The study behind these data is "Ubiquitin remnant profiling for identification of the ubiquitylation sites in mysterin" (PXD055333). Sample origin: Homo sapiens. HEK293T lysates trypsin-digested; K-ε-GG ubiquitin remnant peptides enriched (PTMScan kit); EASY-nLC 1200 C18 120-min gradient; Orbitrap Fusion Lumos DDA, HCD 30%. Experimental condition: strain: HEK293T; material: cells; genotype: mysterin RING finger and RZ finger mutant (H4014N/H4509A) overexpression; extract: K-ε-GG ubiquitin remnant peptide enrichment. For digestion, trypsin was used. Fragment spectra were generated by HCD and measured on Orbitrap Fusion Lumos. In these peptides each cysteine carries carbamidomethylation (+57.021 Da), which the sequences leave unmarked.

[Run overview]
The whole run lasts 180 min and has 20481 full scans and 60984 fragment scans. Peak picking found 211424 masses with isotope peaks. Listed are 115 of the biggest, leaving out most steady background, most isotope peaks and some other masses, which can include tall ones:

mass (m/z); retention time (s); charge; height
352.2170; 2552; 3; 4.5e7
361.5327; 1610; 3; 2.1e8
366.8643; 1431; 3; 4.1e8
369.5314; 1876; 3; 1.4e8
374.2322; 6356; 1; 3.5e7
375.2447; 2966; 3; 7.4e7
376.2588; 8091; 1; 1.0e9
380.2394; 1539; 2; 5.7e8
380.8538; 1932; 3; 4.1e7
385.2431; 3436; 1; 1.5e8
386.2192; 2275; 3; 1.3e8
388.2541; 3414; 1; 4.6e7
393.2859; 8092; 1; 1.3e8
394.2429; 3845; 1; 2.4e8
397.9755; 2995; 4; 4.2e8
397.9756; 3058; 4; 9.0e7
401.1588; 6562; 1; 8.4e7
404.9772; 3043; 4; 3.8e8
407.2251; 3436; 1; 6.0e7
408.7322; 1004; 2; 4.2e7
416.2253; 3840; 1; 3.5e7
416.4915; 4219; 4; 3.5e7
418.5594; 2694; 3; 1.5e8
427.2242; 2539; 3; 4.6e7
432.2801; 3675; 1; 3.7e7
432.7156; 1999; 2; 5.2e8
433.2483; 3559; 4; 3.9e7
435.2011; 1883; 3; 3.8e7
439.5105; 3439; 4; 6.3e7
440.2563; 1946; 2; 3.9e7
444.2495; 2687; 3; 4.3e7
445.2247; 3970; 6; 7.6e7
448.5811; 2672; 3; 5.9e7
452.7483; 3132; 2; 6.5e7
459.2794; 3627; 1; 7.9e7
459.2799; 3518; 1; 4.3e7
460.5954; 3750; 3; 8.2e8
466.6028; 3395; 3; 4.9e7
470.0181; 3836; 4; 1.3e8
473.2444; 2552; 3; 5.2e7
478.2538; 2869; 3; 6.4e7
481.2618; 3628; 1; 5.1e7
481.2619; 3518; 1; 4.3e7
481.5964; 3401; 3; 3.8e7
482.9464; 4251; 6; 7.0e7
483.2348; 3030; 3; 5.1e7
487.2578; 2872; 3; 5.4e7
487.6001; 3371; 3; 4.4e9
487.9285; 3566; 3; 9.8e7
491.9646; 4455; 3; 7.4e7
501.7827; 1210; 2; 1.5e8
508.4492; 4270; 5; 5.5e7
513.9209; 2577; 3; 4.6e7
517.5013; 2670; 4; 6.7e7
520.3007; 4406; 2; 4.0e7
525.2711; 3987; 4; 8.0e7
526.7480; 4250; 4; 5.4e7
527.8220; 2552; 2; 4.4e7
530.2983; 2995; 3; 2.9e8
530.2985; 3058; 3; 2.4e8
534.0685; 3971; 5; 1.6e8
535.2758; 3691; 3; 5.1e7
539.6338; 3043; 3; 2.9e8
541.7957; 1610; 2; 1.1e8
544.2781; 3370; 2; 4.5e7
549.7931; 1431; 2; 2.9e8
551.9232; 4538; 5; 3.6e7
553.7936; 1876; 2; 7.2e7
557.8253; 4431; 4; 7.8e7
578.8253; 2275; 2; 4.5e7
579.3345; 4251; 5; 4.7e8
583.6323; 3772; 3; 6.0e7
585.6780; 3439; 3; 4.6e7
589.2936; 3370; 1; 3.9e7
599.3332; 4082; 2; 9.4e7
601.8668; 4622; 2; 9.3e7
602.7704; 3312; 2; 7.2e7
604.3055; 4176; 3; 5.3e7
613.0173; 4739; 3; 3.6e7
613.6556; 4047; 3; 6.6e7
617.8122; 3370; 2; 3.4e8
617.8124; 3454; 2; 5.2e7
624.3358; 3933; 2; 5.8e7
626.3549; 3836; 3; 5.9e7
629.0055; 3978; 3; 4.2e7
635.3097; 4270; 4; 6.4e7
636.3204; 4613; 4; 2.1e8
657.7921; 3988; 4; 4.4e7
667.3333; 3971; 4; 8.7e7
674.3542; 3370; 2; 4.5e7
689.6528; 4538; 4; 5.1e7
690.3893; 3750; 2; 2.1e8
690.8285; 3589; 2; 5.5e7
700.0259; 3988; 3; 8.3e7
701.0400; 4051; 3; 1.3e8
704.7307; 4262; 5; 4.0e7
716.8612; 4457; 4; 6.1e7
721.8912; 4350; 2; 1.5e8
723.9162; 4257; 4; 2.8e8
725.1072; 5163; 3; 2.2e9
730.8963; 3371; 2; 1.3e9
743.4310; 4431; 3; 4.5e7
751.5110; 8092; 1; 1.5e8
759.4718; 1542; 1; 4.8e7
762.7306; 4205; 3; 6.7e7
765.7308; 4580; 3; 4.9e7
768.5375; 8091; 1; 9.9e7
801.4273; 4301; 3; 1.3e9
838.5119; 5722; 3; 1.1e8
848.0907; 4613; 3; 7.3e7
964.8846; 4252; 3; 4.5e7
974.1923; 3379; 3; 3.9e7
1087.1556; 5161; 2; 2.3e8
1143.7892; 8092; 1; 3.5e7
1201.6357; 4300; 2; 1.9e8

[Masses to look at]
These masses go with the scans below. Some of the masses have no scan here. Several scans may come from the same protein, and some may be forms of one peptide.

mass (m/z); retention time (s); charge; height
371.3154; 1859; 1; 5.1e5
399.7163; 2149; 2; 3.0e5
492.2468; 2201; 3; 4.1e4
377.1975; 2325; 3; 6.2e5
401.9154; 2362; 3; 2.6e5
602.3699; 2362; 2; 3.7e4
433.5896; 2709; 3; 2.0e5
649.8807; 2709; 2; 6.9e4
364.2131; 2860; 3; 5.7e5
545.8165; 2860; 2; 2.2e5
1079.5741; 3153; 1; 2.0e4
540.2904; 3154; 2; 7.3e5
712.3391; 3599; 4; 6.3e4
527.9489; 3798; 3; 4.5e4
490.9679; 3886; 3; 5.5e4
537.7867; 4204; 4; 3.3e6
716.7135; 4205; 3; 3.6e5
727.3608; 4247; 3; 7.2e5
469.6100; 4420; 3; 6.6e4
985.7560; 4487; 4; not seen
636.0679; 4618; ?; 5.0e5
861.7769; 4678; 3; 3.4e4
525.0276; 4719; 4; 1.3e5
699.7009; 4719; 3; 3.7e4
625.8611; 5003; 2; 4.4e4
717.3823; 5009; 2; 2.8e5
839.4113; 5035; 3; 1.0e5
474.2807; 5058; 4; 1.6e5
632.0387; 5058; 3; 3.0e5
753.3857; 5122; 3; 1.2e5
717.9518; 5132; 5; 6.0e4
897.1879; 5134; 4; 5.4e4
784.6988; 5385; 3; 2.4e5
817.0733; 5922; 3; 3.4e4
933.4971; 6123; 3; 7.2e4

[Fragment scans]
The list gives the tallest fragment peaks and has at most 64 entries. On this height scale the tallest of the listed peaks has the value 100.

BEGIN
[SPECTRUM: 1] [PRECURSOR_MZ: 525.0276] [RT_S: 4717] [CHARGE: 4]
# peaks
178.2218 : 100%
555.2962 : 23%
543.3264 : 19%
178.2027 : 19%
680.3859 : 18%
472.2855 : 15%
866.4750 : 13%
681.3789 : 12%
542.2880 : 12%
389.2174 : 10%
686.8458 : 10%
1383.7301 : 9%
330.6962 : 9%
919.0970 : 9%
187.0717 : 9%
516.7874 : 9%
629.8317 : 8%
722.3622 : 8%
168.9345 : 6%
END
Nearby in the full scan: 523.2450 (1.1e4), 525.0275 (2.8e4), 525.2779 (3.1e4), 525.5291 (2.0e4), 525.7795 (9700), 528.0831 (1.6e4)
Interpretation: GELK[GG]IADFGWSVHAPSLR
P(correct): 0.90
Interpreted peaks: 555.2962 [y10++]; 543.3264 [y5]; 680.3859 [y6]; 472.2855 [y4]; 866.4750 [y8]; 542.2880 [b4]; 187.0717 [b2]

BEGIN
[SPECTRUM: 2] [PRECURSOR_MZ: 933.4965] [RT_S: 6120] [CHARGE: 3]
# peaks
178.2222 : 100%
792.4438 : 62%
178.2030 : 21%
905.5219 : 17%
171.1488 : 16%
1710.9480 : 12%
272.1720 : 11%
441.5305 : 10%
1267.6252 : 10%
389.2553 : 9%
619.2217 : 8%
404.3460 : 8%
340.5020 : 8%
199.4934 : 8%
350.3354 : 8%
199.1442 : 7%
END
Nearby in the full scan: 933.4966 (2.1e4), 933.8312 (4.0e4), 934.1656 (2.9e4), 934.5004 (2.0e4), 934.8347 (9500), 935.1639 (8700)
Interpretation: VVFAVSDLEEGTYQK[GG]LLPLYFPR
P(correct): 0.60
Interpreted peaks: 792.4438 [y6]; 905.5219 [y7]; 171.1488 [a2]; 272.1720 [y2]; 199.1442 [b2]

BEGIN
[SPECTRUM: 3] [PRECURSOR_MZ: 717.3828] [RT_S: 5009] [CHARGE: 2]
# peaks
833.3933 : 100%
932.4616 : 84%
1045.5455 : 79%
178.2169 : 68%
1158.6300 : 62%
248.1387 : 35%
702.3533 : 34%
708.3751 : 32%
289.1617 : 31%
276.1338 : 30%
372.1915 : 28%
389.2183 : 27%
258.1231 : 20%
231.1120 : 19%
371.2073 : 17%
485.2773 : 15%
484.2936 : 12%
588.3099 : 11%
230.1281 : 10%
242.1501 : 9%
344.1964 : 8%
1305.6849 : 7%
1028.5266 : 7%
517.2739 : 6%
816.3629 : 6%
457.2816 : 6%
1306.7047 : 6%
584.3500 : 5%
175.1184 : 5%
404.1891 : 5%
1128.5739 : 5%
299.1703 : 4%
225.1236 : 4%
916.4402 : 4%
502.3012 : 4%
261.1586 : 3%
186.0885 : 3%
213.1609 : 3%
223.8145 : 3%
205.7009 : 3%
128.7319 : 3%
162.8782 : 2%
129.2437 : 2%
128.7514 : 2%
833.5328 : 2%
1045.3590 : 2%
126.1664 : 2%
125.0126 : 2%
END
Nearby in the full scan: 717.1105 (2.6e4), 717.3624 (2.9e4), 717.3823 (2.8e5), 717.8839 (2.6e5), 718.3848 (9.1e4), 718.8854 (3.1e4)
Interpretation: QFILVMNALDNR
P(correct): 0.99
Interpreted peaks: 833.3933 [y7]; 932.4616 [y8]; 1045.5455 [y9]; 1158.6300 [y10]; 248.1387 [a2]; 702.3533 [y6]; 708.3751 [parent-H2O++]; 289.1617 [y2]; 276.1338 [b2]; 372.1915 [b3-NH3]; 389.2183 [b3]; 258.1231 [b2-H2O]; 371.2073 [b3-H2O]; 485.2773 [b4-NH3]; 484.2936 [b4-H2O]; 588.3099 [y5]; 1028.5266 [y9-NH3]; 517.2739 [y4]; 816.3629 [y7-NH3]; 457.2816 [int. ILVM]; 584.3500 [b5-NH3]; 175.1184 [y1]; 404.1891 [y3]; 1128.5739 [b10-NH3]; 299.1703 [int. NAL]; 502.3012 [b4]; 261.1586 [int. FI]; 186.0885 [int. NA]; 213.1609 [int. LV]

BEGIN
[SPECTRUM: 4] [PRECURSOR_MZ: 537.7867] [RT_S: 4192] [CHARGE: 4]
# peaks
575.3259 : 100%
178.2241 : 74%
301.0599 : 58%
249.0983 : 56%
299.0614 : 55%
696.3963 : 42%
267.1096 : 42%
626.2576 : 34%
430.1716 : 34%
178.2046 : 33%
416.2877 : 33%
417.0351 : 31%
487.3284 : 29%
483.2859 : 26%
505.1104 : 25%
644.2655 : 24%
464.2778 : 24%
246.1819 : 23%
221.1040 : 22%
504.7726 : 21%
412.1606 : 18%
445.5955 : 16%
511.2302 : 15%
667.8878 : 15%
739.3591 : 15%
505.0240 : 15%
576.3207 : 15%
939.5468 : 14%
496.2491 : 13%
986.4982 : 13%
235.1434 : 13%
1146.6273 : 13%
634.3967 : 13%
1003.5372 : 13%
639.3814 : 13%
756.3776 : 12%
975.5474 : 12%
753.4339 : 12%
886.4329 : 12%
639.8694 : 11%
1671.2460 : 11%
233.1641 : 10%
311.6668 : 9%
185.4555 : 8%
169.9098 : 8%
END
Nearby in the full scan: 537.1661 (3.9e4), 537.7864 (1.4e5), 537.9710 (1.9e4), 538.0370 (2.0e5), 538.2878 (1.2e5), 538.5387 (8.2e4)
Interpretation: EHYVDLK[GG]DRPFFAGLVK
P(correct): 0.99
Interpreted peaks: 575.3259 [y10++]; 249.0983 [b2-H2O]; 696.3963 [y11++]; 267.1096 [b2]; 626.2576 [b5-H2O]; 430.1716 [b3]; 416.2877 [y4]; 487.3284 [y5]; 644.2655 [b5]; 246.1819 [y2]; 412.1606 [b3-H2O]; 511.2302 [b4-H2O]; 634.3967 [y6]; 886.4329 [b14-H2O++]

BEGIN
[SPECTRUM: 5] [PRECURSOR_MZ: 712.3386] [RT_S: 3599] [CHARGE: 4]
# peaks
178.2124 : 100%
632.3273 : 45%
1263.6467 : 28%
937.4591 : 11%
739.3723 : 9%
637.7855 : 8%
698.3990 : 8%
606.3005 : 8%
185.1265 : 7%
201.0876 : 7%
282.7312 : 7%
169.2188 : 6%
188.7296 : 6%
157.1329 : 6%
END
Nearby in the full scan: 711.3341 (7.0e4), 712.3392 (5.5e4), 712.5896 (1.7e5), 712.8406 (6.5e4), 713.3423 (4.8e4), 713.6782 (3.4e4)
Interpretation: LAEDAPNFDGPAAEGQPGQK[GG]QSTTFR
P(correct): 0.60
Interpreted peaks: 632.3273 [y10++]; 1263.6467 [y10]; 937.4591 [y17++]; 739.3723 [y6]; 606.3005 [y16+++]; 185.1265 [b2]; 201.0876 [int. AE]; 157.1329 [a2]

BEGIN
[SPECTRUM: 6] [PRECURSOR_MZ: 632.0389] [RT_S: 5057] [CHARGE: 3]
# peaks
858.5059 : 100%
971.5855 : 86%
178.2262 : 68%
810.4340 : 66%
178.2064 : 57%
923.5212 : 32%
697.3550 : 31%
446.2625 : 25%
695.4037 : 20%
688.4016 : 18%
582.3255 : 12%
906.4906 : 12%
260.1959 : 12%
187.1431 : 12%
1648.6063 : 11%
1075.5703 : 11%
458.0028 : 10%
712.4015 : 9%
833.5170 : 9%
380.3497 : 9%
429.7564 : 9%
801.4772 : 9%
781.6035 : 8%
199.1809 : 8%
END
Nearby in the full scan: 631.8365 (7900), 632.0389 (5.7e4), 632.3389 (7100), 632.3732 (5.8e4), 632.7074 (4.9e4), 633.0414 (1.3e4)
Interpretation: DIKPENLLLGLK[GG]GELK
P(correct): 0.99
Interpreted peaks: 858.5059 [y7]; 971.5855 [y8]; 810.4340 [b7]; 923.5212 [b8]; 697.3550 [b6]; 446.2625 [y4]; 688.4016 [y5]; 906.4906 [b8-NH3]; 260.1959 [y2]; 712.4015 [y12-NH3++]; 429.7564 [y7++]; 801.4772 [y6]

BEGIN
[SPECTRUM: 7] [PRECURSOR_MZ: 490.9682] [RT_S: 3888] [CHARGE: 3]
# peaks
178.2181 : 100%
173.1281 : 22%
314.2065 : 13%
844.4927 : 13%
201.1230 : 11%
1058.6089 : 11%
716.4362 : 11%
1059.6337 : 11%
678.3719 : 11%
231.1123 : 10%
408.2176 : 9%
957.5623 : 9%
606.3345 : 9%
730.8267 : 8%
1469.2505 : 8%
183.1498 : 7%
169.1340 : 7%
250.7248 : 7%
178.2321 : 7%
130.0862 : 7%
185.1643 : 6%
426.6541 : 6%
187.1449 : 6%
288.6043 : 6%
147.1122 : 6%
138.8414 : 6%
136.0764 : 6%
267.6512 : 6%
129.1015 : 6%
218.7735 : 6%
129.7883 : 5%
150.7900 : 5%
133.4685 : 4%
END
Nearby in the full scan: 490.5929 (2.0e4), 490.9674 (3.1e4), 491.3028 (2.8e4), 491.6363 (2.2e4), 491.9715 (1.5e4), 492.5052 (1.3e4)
Interpretation: VTVLTLQDK[GG]IVK
P(correct): 0.99
Interpreted peaks: 173.1281 [a2]; 314.2065 [int. TVL]; 844.4927 [y6]; 201.1230 [b2]; 1058.6089 [y8]; 716.4362 [y5]; 957.5623 [y7]; 130.0862 [y1-NH3]; 147.1122 [y1]; 129.1015 [y1-H2O]

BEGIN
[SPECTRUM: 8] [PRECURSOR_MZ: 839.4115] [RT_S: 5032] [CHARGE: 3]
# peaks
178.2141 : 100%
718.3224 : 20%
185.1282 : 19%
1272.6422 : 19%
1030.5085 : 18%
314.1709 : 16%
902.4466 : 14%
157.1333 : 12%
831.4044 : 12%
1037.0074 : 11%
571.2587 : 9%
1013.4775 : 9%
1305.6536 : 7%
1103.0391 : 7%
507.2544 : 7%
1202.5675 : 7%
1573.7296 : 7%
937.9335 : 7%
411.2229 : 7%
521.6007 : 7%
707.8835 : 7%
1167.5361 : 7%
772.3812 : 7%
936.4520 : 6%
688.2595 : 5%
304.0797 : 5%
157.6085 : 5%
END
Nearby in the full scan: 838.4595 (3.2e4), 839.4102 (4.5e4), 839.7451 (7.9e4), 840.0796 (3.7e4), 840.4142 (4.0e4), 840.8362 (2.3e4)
Interpretation: LAEMSLEQDNIK[GG]QAIFCYTK
P(correct): 0.99
Interpreted peaks: 718.3224 [y5]; 185.1282 [b2]; 1272.6422 [y9]; 1030.5085 [y8]; 314.1709 [b3]; 157.1333 [a2]; 831.4044 [y6]; 571.2587 [y4]; 1013.4775 [y8-NH3]; 411.2229 [y3]; 936.4520 [y14++]

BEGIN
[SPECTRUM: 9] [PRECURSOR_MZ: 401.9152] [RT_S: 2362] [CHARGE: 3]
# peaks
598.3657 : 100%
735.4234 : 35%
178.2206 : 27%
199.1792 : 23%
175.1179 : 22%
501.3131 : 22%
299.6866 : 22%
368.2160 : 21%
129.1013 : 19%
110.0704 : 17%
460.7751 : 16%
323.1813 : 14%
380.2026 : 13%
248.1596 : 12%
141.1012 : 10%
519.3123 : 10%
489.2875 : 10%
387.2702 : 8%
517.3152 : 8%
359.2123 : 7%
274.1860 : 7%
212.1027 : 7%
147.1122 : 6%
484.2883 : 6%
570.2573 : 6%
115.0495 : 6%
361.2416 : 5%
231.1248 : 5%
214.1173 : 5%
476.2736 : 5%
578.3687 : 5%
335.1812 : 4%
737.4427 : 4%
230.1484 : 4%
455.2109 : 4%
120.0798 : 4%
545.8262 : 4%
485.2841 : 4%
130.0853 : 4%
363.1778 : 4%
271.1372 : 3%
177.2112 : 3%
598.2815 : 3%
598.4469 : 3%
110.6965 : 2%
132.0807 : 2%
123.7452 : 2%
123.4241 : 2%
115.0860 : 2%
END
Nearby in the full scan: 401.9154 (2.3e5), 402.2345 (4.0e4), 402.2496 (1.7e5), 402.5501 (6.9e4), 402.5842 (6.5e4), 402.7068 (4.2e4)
Interpretation: LLK[GG]HPNIVR
P(correct): 0.99
Interpreted peaks: 598.3657 [y5]; 735.4234 [y6]; 199.1792 [a2]; 175.1179 [y1]; 501.3131 [y4]; 299.6866 [y5++]; 368.2160 [y6++]; 110.0704 [Imm-H]; 380.2026 [int. K[GG]H]; 489.2875 [y7++]; 387.2702 [y3]; 274.1860 [y2]; 212.1027 [int. PN]; 484.2883 [y4-NH3]; 545.8262 [y8++]

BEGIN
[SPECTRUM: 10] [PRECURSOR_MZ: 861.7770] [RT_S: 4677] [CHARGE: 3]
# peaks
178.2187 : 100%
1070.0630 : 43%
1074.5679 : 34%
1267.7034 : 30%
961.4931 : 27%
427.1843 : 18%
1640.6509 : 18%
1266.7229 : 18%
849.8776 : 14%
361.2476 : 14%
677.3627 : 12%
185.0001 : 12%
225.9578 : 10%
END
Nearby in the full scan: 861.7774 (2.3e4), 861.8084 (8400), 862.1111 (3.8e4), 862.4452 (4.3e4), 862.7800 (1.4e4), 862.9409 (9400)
Interpretation: IDDTPVDDPSLK[GG]VLVANNSDTLK
P(correct): 0.60
Interpreted peaks: 1070.0630 [y19++]; 1074.5679 [y10]; 961.4931 [y9]; 427.1843 [b4-H2O]; 361.2476 [y3]

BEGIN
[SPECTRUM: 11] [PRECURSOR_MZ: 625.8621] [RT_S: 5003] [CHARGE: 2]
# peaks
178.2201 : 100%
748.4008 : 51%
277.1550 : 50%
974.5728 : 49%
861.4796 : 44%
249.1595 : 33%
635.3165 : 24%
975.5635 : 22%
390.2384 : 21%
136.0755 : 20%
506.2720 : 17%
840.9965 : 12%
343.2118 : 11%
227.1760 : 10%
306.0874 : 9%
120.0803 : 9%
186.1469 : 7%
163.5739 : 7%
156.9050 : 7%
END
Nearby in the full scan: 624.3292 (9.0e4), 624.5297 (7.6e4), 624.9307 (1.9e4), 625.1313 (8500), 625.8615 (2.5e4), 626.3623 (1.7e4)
Interpretation: IYLILEYAPR
P(correct): 0.99
Interpreted peaks: 748.4008 [y6]; 277.1550 [b2]; 974.5728 [y8]; 861.4796 [y7]; 249.1595 [a2]; 635.3165 [y5]; 390.2384 [b3]; 136.0755 [Imm-Y]; 506.2720 [y4]; 343.2118 [y3]; 227.1760 [int. LI]

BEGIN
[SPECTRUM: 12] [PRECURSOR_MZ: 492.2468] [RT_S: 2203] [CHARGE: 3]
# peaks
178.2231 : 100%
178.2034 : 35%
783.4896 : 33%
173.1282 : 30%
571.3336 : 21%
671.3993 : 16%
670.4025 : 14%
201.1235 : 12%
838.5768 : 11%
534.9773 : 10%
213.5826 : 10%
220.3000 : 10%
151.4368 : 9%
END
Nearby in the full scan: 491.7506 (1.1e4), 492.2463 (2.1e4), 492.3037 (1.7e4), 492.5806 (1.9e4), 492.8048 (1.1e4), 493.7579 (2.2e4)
Interpretation: unknown

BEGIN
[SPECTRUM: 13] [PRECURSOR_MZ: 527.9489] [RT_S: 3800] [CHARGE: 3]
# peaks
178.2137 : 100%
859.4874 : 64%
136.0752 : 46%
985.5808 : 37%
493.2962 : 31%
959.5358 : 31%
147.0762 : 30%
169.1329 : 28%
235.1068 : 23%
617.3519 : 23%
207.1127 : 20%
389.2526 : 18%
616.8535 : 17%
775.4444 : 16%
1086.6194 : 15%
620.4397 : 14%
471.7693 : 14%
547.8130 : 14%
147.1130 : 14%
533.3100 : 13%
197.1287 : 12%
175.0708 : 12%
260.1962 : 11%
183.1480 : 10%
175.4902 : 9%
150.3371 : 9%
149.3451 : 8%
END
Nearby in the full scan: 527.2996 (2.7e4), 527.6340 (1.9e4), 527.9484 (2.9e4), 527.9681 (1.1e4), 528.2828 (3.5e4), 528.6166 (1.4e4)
Interpretation: SSSAYTPLK[GG]CILK
P(correct): 0.99
Interpreted peaks: 136.0752 [Imm-Y]; 985.5808 [y7]; 493.2962 [y7++]; 147.0762 [a2]; 775.4444 [y5]; 1086.6194 [y8]; 147.1130 [y1]; 533.3100 [y4]; 175.0708 [b2]; 260.1962 [y2]

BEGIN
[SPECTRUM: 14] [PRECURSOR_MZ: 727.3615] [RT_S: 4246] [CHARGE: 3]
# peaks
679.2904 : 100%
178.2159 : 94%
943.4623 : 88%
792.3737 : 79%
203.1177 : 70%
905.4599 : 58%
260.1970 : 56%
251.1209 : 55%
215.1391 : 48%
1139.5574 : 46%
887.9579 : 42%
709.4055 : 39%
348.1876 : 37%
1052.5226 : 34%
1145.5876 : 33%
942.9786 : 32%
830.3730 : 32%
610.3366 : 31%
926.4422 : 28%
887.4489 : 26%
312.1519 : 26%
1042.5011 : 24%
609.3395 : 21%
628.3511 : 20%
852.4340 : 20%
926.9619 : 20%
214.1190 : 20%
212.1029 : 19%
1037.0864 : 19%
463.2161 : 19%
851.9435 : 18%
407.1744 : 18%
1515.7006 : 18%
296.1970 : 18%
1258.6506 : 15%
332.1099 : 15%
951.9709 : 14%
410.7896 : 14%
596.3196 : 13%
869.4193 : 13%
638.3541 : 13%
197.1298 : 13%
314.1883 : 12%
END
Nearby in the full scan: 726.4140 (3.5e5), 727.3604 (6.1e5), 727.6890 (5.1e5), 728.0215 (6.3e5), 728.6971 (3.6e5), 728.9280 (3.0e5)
Interpretation: FMQASEDLLK[GG]EHYVDLK
P(correct): 0.85
Not ruled out: FMQASEDLLKEHYVDLK[GG], probability 0.05
Interpreted peaks for the leading candidate: 260.1970 [y2]; 251.1209 [a2]; 887.9579 [y14++ iso1]; 1145.5876 [y8]; 942.9786 [y15-NH3++]; 887.4489 [y14++]; 851.9435 [y13++]; 407.1744 [b3]

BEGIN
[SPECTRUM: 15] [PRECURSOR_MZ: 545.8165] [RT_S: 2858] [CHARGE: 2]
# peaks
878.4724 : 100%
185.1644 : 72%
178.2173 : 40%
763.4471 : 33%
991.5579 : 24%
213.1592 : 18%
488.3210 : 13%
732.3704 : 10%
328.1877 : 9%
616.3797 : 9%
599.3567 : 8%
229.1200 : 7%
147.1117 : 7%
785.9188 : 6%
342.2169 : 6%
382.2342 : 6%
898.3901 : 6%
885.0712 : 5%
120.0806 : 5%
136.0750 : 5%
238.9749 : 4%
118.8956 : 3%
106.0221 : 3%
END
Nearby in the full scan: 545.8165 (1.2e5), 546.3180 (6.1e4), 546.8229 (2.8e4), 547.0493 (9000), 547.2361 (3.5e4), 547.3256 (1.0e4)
Interpretation: VLDFQK[GG]VK
P(correct): 0.95
Interpreted peaks: 878.4724 [y6]; 185.1644 [a2]; 763.4471 [y5]; 991.5579 [y7]; 213.1592 [b2]; 488.3210 [y3]; 328.1877 [b3]; 616.3797 [y4]; 599.3567 [y4-NH3]; 229.1200 [int. LD]; 147.1117 [y1]; 342.2169 [int. K[GG]V]; 120.0806 [Imm-F]

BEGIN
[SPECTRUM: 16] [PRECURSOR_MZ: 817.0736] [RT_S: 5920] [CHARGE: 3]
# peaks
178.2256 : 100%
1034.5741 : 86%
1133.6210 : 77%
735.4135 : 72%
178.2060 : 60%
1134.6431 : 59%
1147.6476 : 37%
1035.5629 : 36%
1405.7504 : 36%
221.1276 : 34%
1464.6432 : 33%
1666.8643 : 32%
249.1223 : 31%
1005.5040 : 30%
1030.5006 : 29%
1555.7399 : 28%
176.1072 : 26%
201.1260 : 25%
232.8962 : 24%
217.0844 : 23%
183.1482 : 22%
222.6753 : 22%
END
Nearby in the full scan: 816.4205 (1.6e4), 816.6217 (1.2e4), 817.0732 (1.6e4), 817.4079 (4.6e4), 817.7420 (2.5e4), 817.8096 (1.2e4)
Interpretation: FTDEYQLFEELGK[GG]GAFSVVR
P(correct): 0.90
Interpreted peaks: 1034.5741 [y9]; 735.4135 [y7]; 1147.6476 [y10]; 1405.7504 [y12]; 221.1276 [a2]; 249.1223 [b2]

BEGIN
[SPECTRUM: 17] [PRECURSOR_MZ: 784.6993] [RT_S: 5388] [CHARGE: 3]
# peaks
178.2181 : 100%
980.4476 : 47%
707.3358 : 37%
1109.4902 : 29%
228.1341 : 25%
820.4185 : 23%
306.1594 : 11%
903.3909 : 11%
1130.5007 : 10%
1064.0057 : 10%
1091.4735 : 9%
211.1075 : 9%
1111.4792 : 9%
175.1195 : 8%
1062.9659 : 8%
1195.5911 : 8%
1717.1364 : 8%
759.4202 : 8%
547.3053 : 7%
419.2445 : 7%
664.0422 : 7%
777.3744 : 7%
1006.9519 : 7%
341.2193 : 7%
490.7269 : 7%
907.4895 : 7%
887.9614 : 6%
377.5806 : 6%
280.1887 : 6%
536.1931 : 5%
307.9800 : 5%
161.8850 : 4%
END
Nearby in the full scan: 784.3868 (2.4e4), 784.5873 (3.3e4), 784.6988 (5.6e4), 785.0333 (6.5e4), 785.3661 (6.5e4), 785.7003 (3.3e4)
Interpretation: VQLK[GG]DMGEDLECLCQIMR
P(correct): 0.99
Interpreted peaks: 980.4476 [y7]; 707.3358 [y5]; 1109.4902 [y8]; 228.1341 [b2]; 820.4185 [y6]; 306.1594 [y2]; 903.3909 [b14++]; 1130.5007 [b9]; 1091.4735 [y8-H2O]; 211.1075 [b2-NH3]; 175.1195 [y1]; 1062.9659 [y16++]; 547.3053 [y4]; 419.2445 [y3]; 341.2193 [b3]; 490.7269 [y7++]

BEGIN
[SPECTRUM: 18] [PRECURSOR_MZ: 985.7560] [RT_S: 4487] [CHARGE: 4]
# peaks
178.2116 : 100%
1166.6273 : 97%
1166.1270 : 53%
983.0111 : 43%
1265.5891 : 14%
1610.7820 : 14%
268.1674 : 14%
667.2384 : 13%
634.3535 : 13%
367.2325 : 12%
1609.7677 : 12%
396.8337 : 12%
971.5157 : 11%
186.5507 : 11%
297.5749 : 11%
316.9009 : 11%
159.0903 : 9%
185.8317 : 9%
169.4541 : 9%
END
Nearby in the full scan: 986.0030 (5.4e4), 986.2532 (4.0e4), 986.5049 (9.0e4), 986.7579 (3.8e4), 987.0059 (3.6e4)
Interpretation: INNAHTIGCNAVSWAPAVVPGSLIDHPSGQK[GG]PNYIK
P(correct): 0.60
Interpreted peaks: 1166.6273 [y21++ iso1]; 1166.1270 [y21++]; 983.0111 [y17++]; 1265.5891 [b12]; 1610.7820 [b15 iso1]; 268.1674 [int. PAV]; 634.3535 [y5]; 367.2325 [int. PAVV]; 1609.7677 [b15]; 159.0903 [Imm-W]

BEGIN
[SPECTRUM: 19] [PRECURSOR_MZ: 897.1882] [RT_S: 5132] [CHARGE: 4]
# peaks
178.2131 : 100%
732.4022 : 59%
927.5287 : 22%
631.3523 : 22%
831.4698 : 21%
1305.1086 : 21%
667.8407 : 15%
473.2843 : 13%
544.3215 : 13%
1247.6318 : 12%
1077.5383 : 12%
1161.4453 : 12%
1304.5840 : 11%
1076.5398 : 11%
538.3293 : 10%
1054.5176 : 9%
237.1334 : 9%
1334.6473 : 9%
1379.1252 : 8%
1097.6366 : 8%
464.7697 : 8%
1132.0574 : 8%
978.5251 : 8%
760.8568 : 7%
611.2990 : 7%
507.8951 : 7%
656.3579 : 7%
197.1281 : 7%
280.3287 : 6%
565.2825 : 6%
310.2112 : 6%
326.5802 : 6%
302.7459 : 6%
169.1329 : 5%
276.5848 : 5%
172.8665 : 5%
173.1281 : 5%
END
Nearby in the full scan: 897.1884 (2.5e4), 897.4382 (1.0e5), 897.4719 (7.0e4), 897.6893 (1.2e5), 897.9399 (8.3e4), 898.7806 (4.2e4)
Interpretation: VHLAEK[GG]GDGAELIWDKDDPSAMDFVTSAANLR
P(correct): 0.90
Interpreted peaks: 732.4022 [y7]; 631.3523 [y6]; 831.4698 [y8]; 667.8407 [b12++]; 473.2843 [y4]; 544.3215 [y5]; 1077.5383 [y10-NH3 iso1]; 1076.5398 [y10-NH3]; 237.1334 [b2]; 611.2990 [b11++]

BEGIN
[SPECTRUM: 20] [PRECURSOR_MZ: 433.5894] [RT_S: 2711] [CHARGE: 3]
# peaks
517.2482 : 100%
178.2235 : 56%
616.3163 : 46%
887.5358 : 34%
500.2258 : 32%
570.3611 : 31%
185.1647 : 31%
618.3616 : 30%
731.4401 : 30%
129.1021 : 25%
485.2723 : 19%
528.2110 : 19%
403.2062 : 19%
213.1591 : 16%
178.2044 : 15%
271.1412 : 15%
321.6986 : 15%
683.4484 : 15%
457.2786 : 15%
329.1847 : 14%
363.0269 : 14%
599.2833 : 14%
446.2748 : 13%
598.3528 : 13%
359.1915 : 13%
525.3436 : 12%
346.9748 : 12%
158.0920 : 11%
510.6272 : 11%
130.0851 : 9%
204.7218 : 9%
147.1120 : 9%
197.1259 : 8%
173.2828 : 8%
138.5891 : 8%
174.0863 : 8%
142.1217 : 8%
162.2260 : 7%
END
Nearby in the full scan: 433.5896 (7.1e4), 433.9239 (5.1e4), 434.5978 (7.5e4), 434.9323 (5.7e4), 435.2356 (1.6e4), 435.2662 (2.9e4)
Interpretation: LK[GG]TLLVNNNR
P(correct): 0.99
Interpreted peaks: 517.2482 [y4]; 616.3163 [y5]; 500.2258 [y4-NH3]; 570.3611 [b4]; 403.2062 [y3]; 683.4484 [b5]; 457.2786 [b3]; 599.2833 [y5-NH3]; 158.0920 [y1-NH3]

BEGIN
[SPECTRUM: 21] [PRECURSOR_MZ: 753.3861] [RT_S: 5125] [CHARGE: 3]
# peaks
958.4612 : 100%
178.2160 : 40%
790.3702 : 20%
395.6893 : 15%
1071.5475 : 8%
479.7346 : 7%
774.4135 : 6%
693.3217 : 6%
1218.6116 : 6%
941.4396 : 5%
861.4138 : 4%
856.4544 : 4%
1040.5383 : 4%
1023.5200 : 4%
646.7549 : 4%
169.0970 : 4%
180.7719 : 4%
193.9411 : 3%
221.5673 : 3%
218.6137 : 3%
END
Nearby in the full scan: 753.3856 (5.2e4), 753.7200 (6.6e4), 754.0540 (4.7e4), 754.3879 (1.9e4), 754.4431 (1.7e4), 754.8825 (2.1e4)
Interpretation: QDAVK[GG]DLGVFIPAPMAQGMR
P(correct): 0.90
Interpreted peaks: 958.4612 [y9]; 790.3702 [y7]; 395.6893 [y7++]; 1071.5475 [y10]; 479.7346 [y9++]; 774.4135 [b14-H2O++]; 693.3217 [y6]; 1218.6116 [y11]; 941.4396 [y9-NH3]; 861.4138 [y8]; 1040.5383 [b9]; 1023.5200 [b9-NH3]; 169.0970 [int. PA]

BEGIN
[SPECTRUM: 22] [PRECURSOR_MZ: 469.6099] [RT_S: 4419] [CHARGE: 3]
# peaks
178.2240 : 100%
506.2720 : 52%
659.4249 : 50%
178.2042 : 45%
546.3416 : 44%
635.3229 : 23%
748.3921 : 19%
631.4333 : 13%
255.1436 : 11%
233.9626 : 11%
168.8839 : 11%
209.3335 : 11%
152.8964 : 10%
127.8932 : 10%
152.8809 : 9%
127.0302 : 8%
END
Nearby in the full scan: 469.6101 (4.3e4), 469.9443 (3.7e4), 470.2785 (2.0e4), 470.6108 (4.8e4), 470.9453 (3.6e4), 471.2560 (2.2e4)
Against scan 11, the neutral mass is about 156.10 Da heavier. Recurring here: scan 11's y4, y5 and y6. Shifted by that mass: scan 11's b3 to 546.3416 (b4 here).
Interpretation: RIYLILEYAPR
P(correct): 0.90
Interpreted peaks: 506.2720 [y4]; 659.4249 [b5]; 546.3416 [b4]; 635.3229 [y5]; 748.3921 [y6]; 631.4333 [a5]; 255.1436 [y2-NH3]

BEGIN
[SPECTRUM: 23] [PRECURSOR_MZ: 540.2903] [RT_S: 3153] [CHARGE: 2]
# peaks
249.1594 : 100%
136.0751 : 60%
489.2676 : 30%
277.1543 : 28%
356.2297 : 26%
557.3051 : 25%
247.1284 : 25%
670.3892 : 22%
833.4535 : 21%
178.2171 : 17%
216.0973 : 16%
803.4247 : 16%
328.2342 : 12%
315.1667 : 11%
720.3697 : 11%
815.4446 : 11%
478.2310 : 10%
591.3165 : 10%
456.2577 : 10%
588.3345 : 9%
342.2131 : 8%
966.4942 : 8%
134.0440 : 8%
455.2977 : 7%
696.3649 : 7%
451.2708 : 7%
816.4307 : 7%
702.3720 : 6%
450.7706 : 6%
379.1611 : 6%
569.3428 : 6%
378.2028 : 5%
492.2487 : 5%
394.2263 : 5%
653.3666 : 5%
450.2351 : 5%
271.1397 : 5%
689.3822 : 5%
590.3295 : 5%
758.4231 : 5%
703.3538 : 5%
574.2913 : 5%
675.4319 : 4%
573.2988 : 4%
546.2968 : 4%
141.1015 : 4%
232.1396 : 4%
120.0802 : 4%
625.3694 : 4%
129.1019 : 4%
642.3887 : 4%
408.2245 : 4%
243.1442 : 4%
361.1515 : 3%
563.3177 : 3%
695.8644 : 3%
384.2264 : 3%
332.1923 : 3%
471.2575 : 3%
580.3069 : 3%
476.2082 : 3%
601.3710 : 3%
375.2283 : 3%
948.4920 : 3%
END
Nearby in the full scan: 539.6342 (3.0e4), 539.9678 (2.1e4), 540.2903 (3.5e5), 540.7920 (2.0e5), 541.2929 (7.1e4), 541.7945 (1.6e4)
Interpretation: IYTNVK[GG]ID
P(correct): 0.99
Interpreted peaks: 249.1594 [a2]; 136.0751 [Imm-Y]; 489.2676 [y3]; 277.1543 [b2]; 356.2297 [int. K[GG]I]; 557.3051 [int. TNVK[GG]]; 247.1284 [y2]; 833.4535 [b6]; 216.0973 [int. TN]; 803.4247 [y6]; 328.2342 [int. K[GG]I-CO]; 315.1667 [int. TNV]; 815.4446 [b6-H2O]; 478.2310 [int. YTNV]; 591.3165 [b5]; 456.2577 [int. NVK[GG]]; 588.3345 [y4]; 342.2131 [int. VK[GG]]; 966.4942 [y7]; 134.0440 [y1]; 455.2977 [int. VK[GG]I]; 816.4307 [b6-NH3]; 702.3720 [y5]; 379.1611 [int. YTN]; 569.3428 [int. NVK[GG]I]; 378.2028 [b3]; 492.2487 [b4]; 574.2913 [b5-NH3]; 573.2988 [b5-H2O]; 408.2245 [b6-H2O++]; 361.1515 [int. YTN-H2O]; 563.3177 [a5]; 471.2575 [y3-H2O]

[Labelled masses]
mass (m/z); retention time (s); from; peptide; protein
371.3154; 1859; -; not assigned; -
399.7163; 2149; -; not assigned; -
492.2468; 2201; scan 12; not assigned; -
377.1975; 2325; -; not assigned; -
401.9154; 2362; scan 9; LLK[GG]HPNIVR; CAMK2D (or a close relative)
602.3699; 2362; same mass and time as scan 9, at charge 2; LLK[GG]HPNIVR; CAMK2D (or a close relative)
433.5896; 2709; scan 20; LK[GG]TLLVNNNR; SNRPA1
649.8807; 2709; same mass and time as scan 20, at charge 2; LK[GG]TLLVNNNR; SNRPA1
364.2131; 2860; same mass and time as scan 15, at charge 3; VLDFQK[GG]VK; SNRPA1
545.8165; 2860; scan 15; VLDFQK[GG]VK; SNRPA1
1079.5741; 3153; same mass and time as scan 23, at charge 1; IYTNVK[GG]ID; TM9SF3
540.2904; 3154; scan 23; IYTNVK[GG]ID; TM9SF3
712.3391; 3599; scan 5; LAEDAPNFDGPAAEGQPGQK[GG]QSTTFR (uncertain); EIF4G2, if the peptide is right
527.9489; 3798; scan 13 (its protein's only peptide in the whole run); SSSAYTPLK[GG]CILK; NCR3LG1 (rests on one peptide)
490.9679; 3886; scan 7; VTVLTLQDK[GG]IVK; UBA2
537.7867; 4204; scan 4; EHYVDLK[GG]DRPFFAGLVK; NME2 (or a close relative)
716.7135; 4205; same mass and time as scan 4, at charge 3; EHYVDLK[GG]DRPFFAGLVK; NME2 (or a close relative)
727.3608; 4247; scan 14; FMQASEDLLK[GG]EHYVDLK (site uncertain); NME2 (or a close relative)
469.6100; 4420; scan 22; RIYLILEYAPR; AURKB
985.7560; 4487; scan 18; INNAHTIGCNAVSWAPAVVPGSLIDHPSGQK[GG]PNYIK (uncertain); SEC13, if the peptide is right
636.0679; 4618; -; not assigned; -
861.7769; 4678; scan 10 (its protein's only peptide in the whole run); IDDTPVDDPSLK[GG]VLVANNSDTLK (uncertain); FBXL3, if the peptide is right (rests on one peptide)
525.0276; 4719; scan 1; GELK[GG]IADFGWSVHAPSLR; AURKB
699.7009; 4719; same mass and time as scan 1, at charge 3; GELK[GG]IADFGWSVHAPSLR; AURKB
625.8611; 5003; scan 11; IYLILEYAPR; AURKB
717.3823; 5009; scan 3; QFILVMNALDNR; UBA2
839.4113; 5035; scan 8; LAEMSLEQDNIK[GG]QAIFCYTK; GTF3C3
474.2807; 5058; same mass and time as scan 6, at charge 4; DIKPENLLLGLK[GG]GELK; AURKB
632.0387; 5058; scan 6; DIKPENLLLGLK[GG]GELK; AURKB
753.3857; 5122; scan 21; QDAVK[GG]DLGVFIPAPMAQGMR; EIF4G2
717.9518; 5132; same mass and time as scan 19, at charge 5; VHLAEK[GG]GDGAELIWDKDDPSAMDFVTSAANLR; UBA2
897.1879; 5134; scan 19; VHLAEK[GG]GDGAELIWDKDDPSAMDFVTSAANLR; UBA2
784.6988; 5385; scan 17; VQLK[GG]DMGEDLECLCQIMR; EIF4G2
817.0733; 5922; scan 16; FTDEYQLFEELGK[GG]GAFSVVR; CAMK2D
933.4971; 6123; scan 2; VVFAVSDLEEGTYQK[GG]LLPLYFPR (uncertain); GDAP2, if the peptide is right

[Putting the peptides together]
- Scans 1, 6, 11 and 22: 4 peptides of Aurora kinase B (AURKB, Q96GD4). These scans cover residues 149-159 and 200-229 of its 344 residues.
- Scans 3, 7 and 19: 3 peptides of SUMO-activating enzyme subunit 2 (UBA2, Q9UBT2). These scans cover residues 108-119, 331-362 and 459-470 of its 640 residues.
- Scans 4 and 14: 2 peptides of Isoform 3 of Nucleoside diphosphate kinase B (NME2, P22392-2). These scans cover residues 40-66 of its 267 residues. Each could also come from a close relative.
- Scans 9 and 16: 2 peptides of Calcium/calmodulin-dependent protein kinase type II subunit delta (CAMK2D, Q13557). These scans cover residues 10-29 and 67-75 of its 499 residues. 1 of the peptides could also come from a close relative.
- Scans 15 and 20: 2 peptides of U2 small nuclear ribonucleoprotein A' (SNRPA1, P09661). These scans cover residues 66-75 and 144-151 of its 255 residues.
- Scans 17 and 21: 2 peptides of Eukaryotic translation initiation factor 4 gamma 2 (EIF4G2, P78344). These scans cover residues 242-259 and 328-347 of its 907 residues. Scan 5 may belong here too.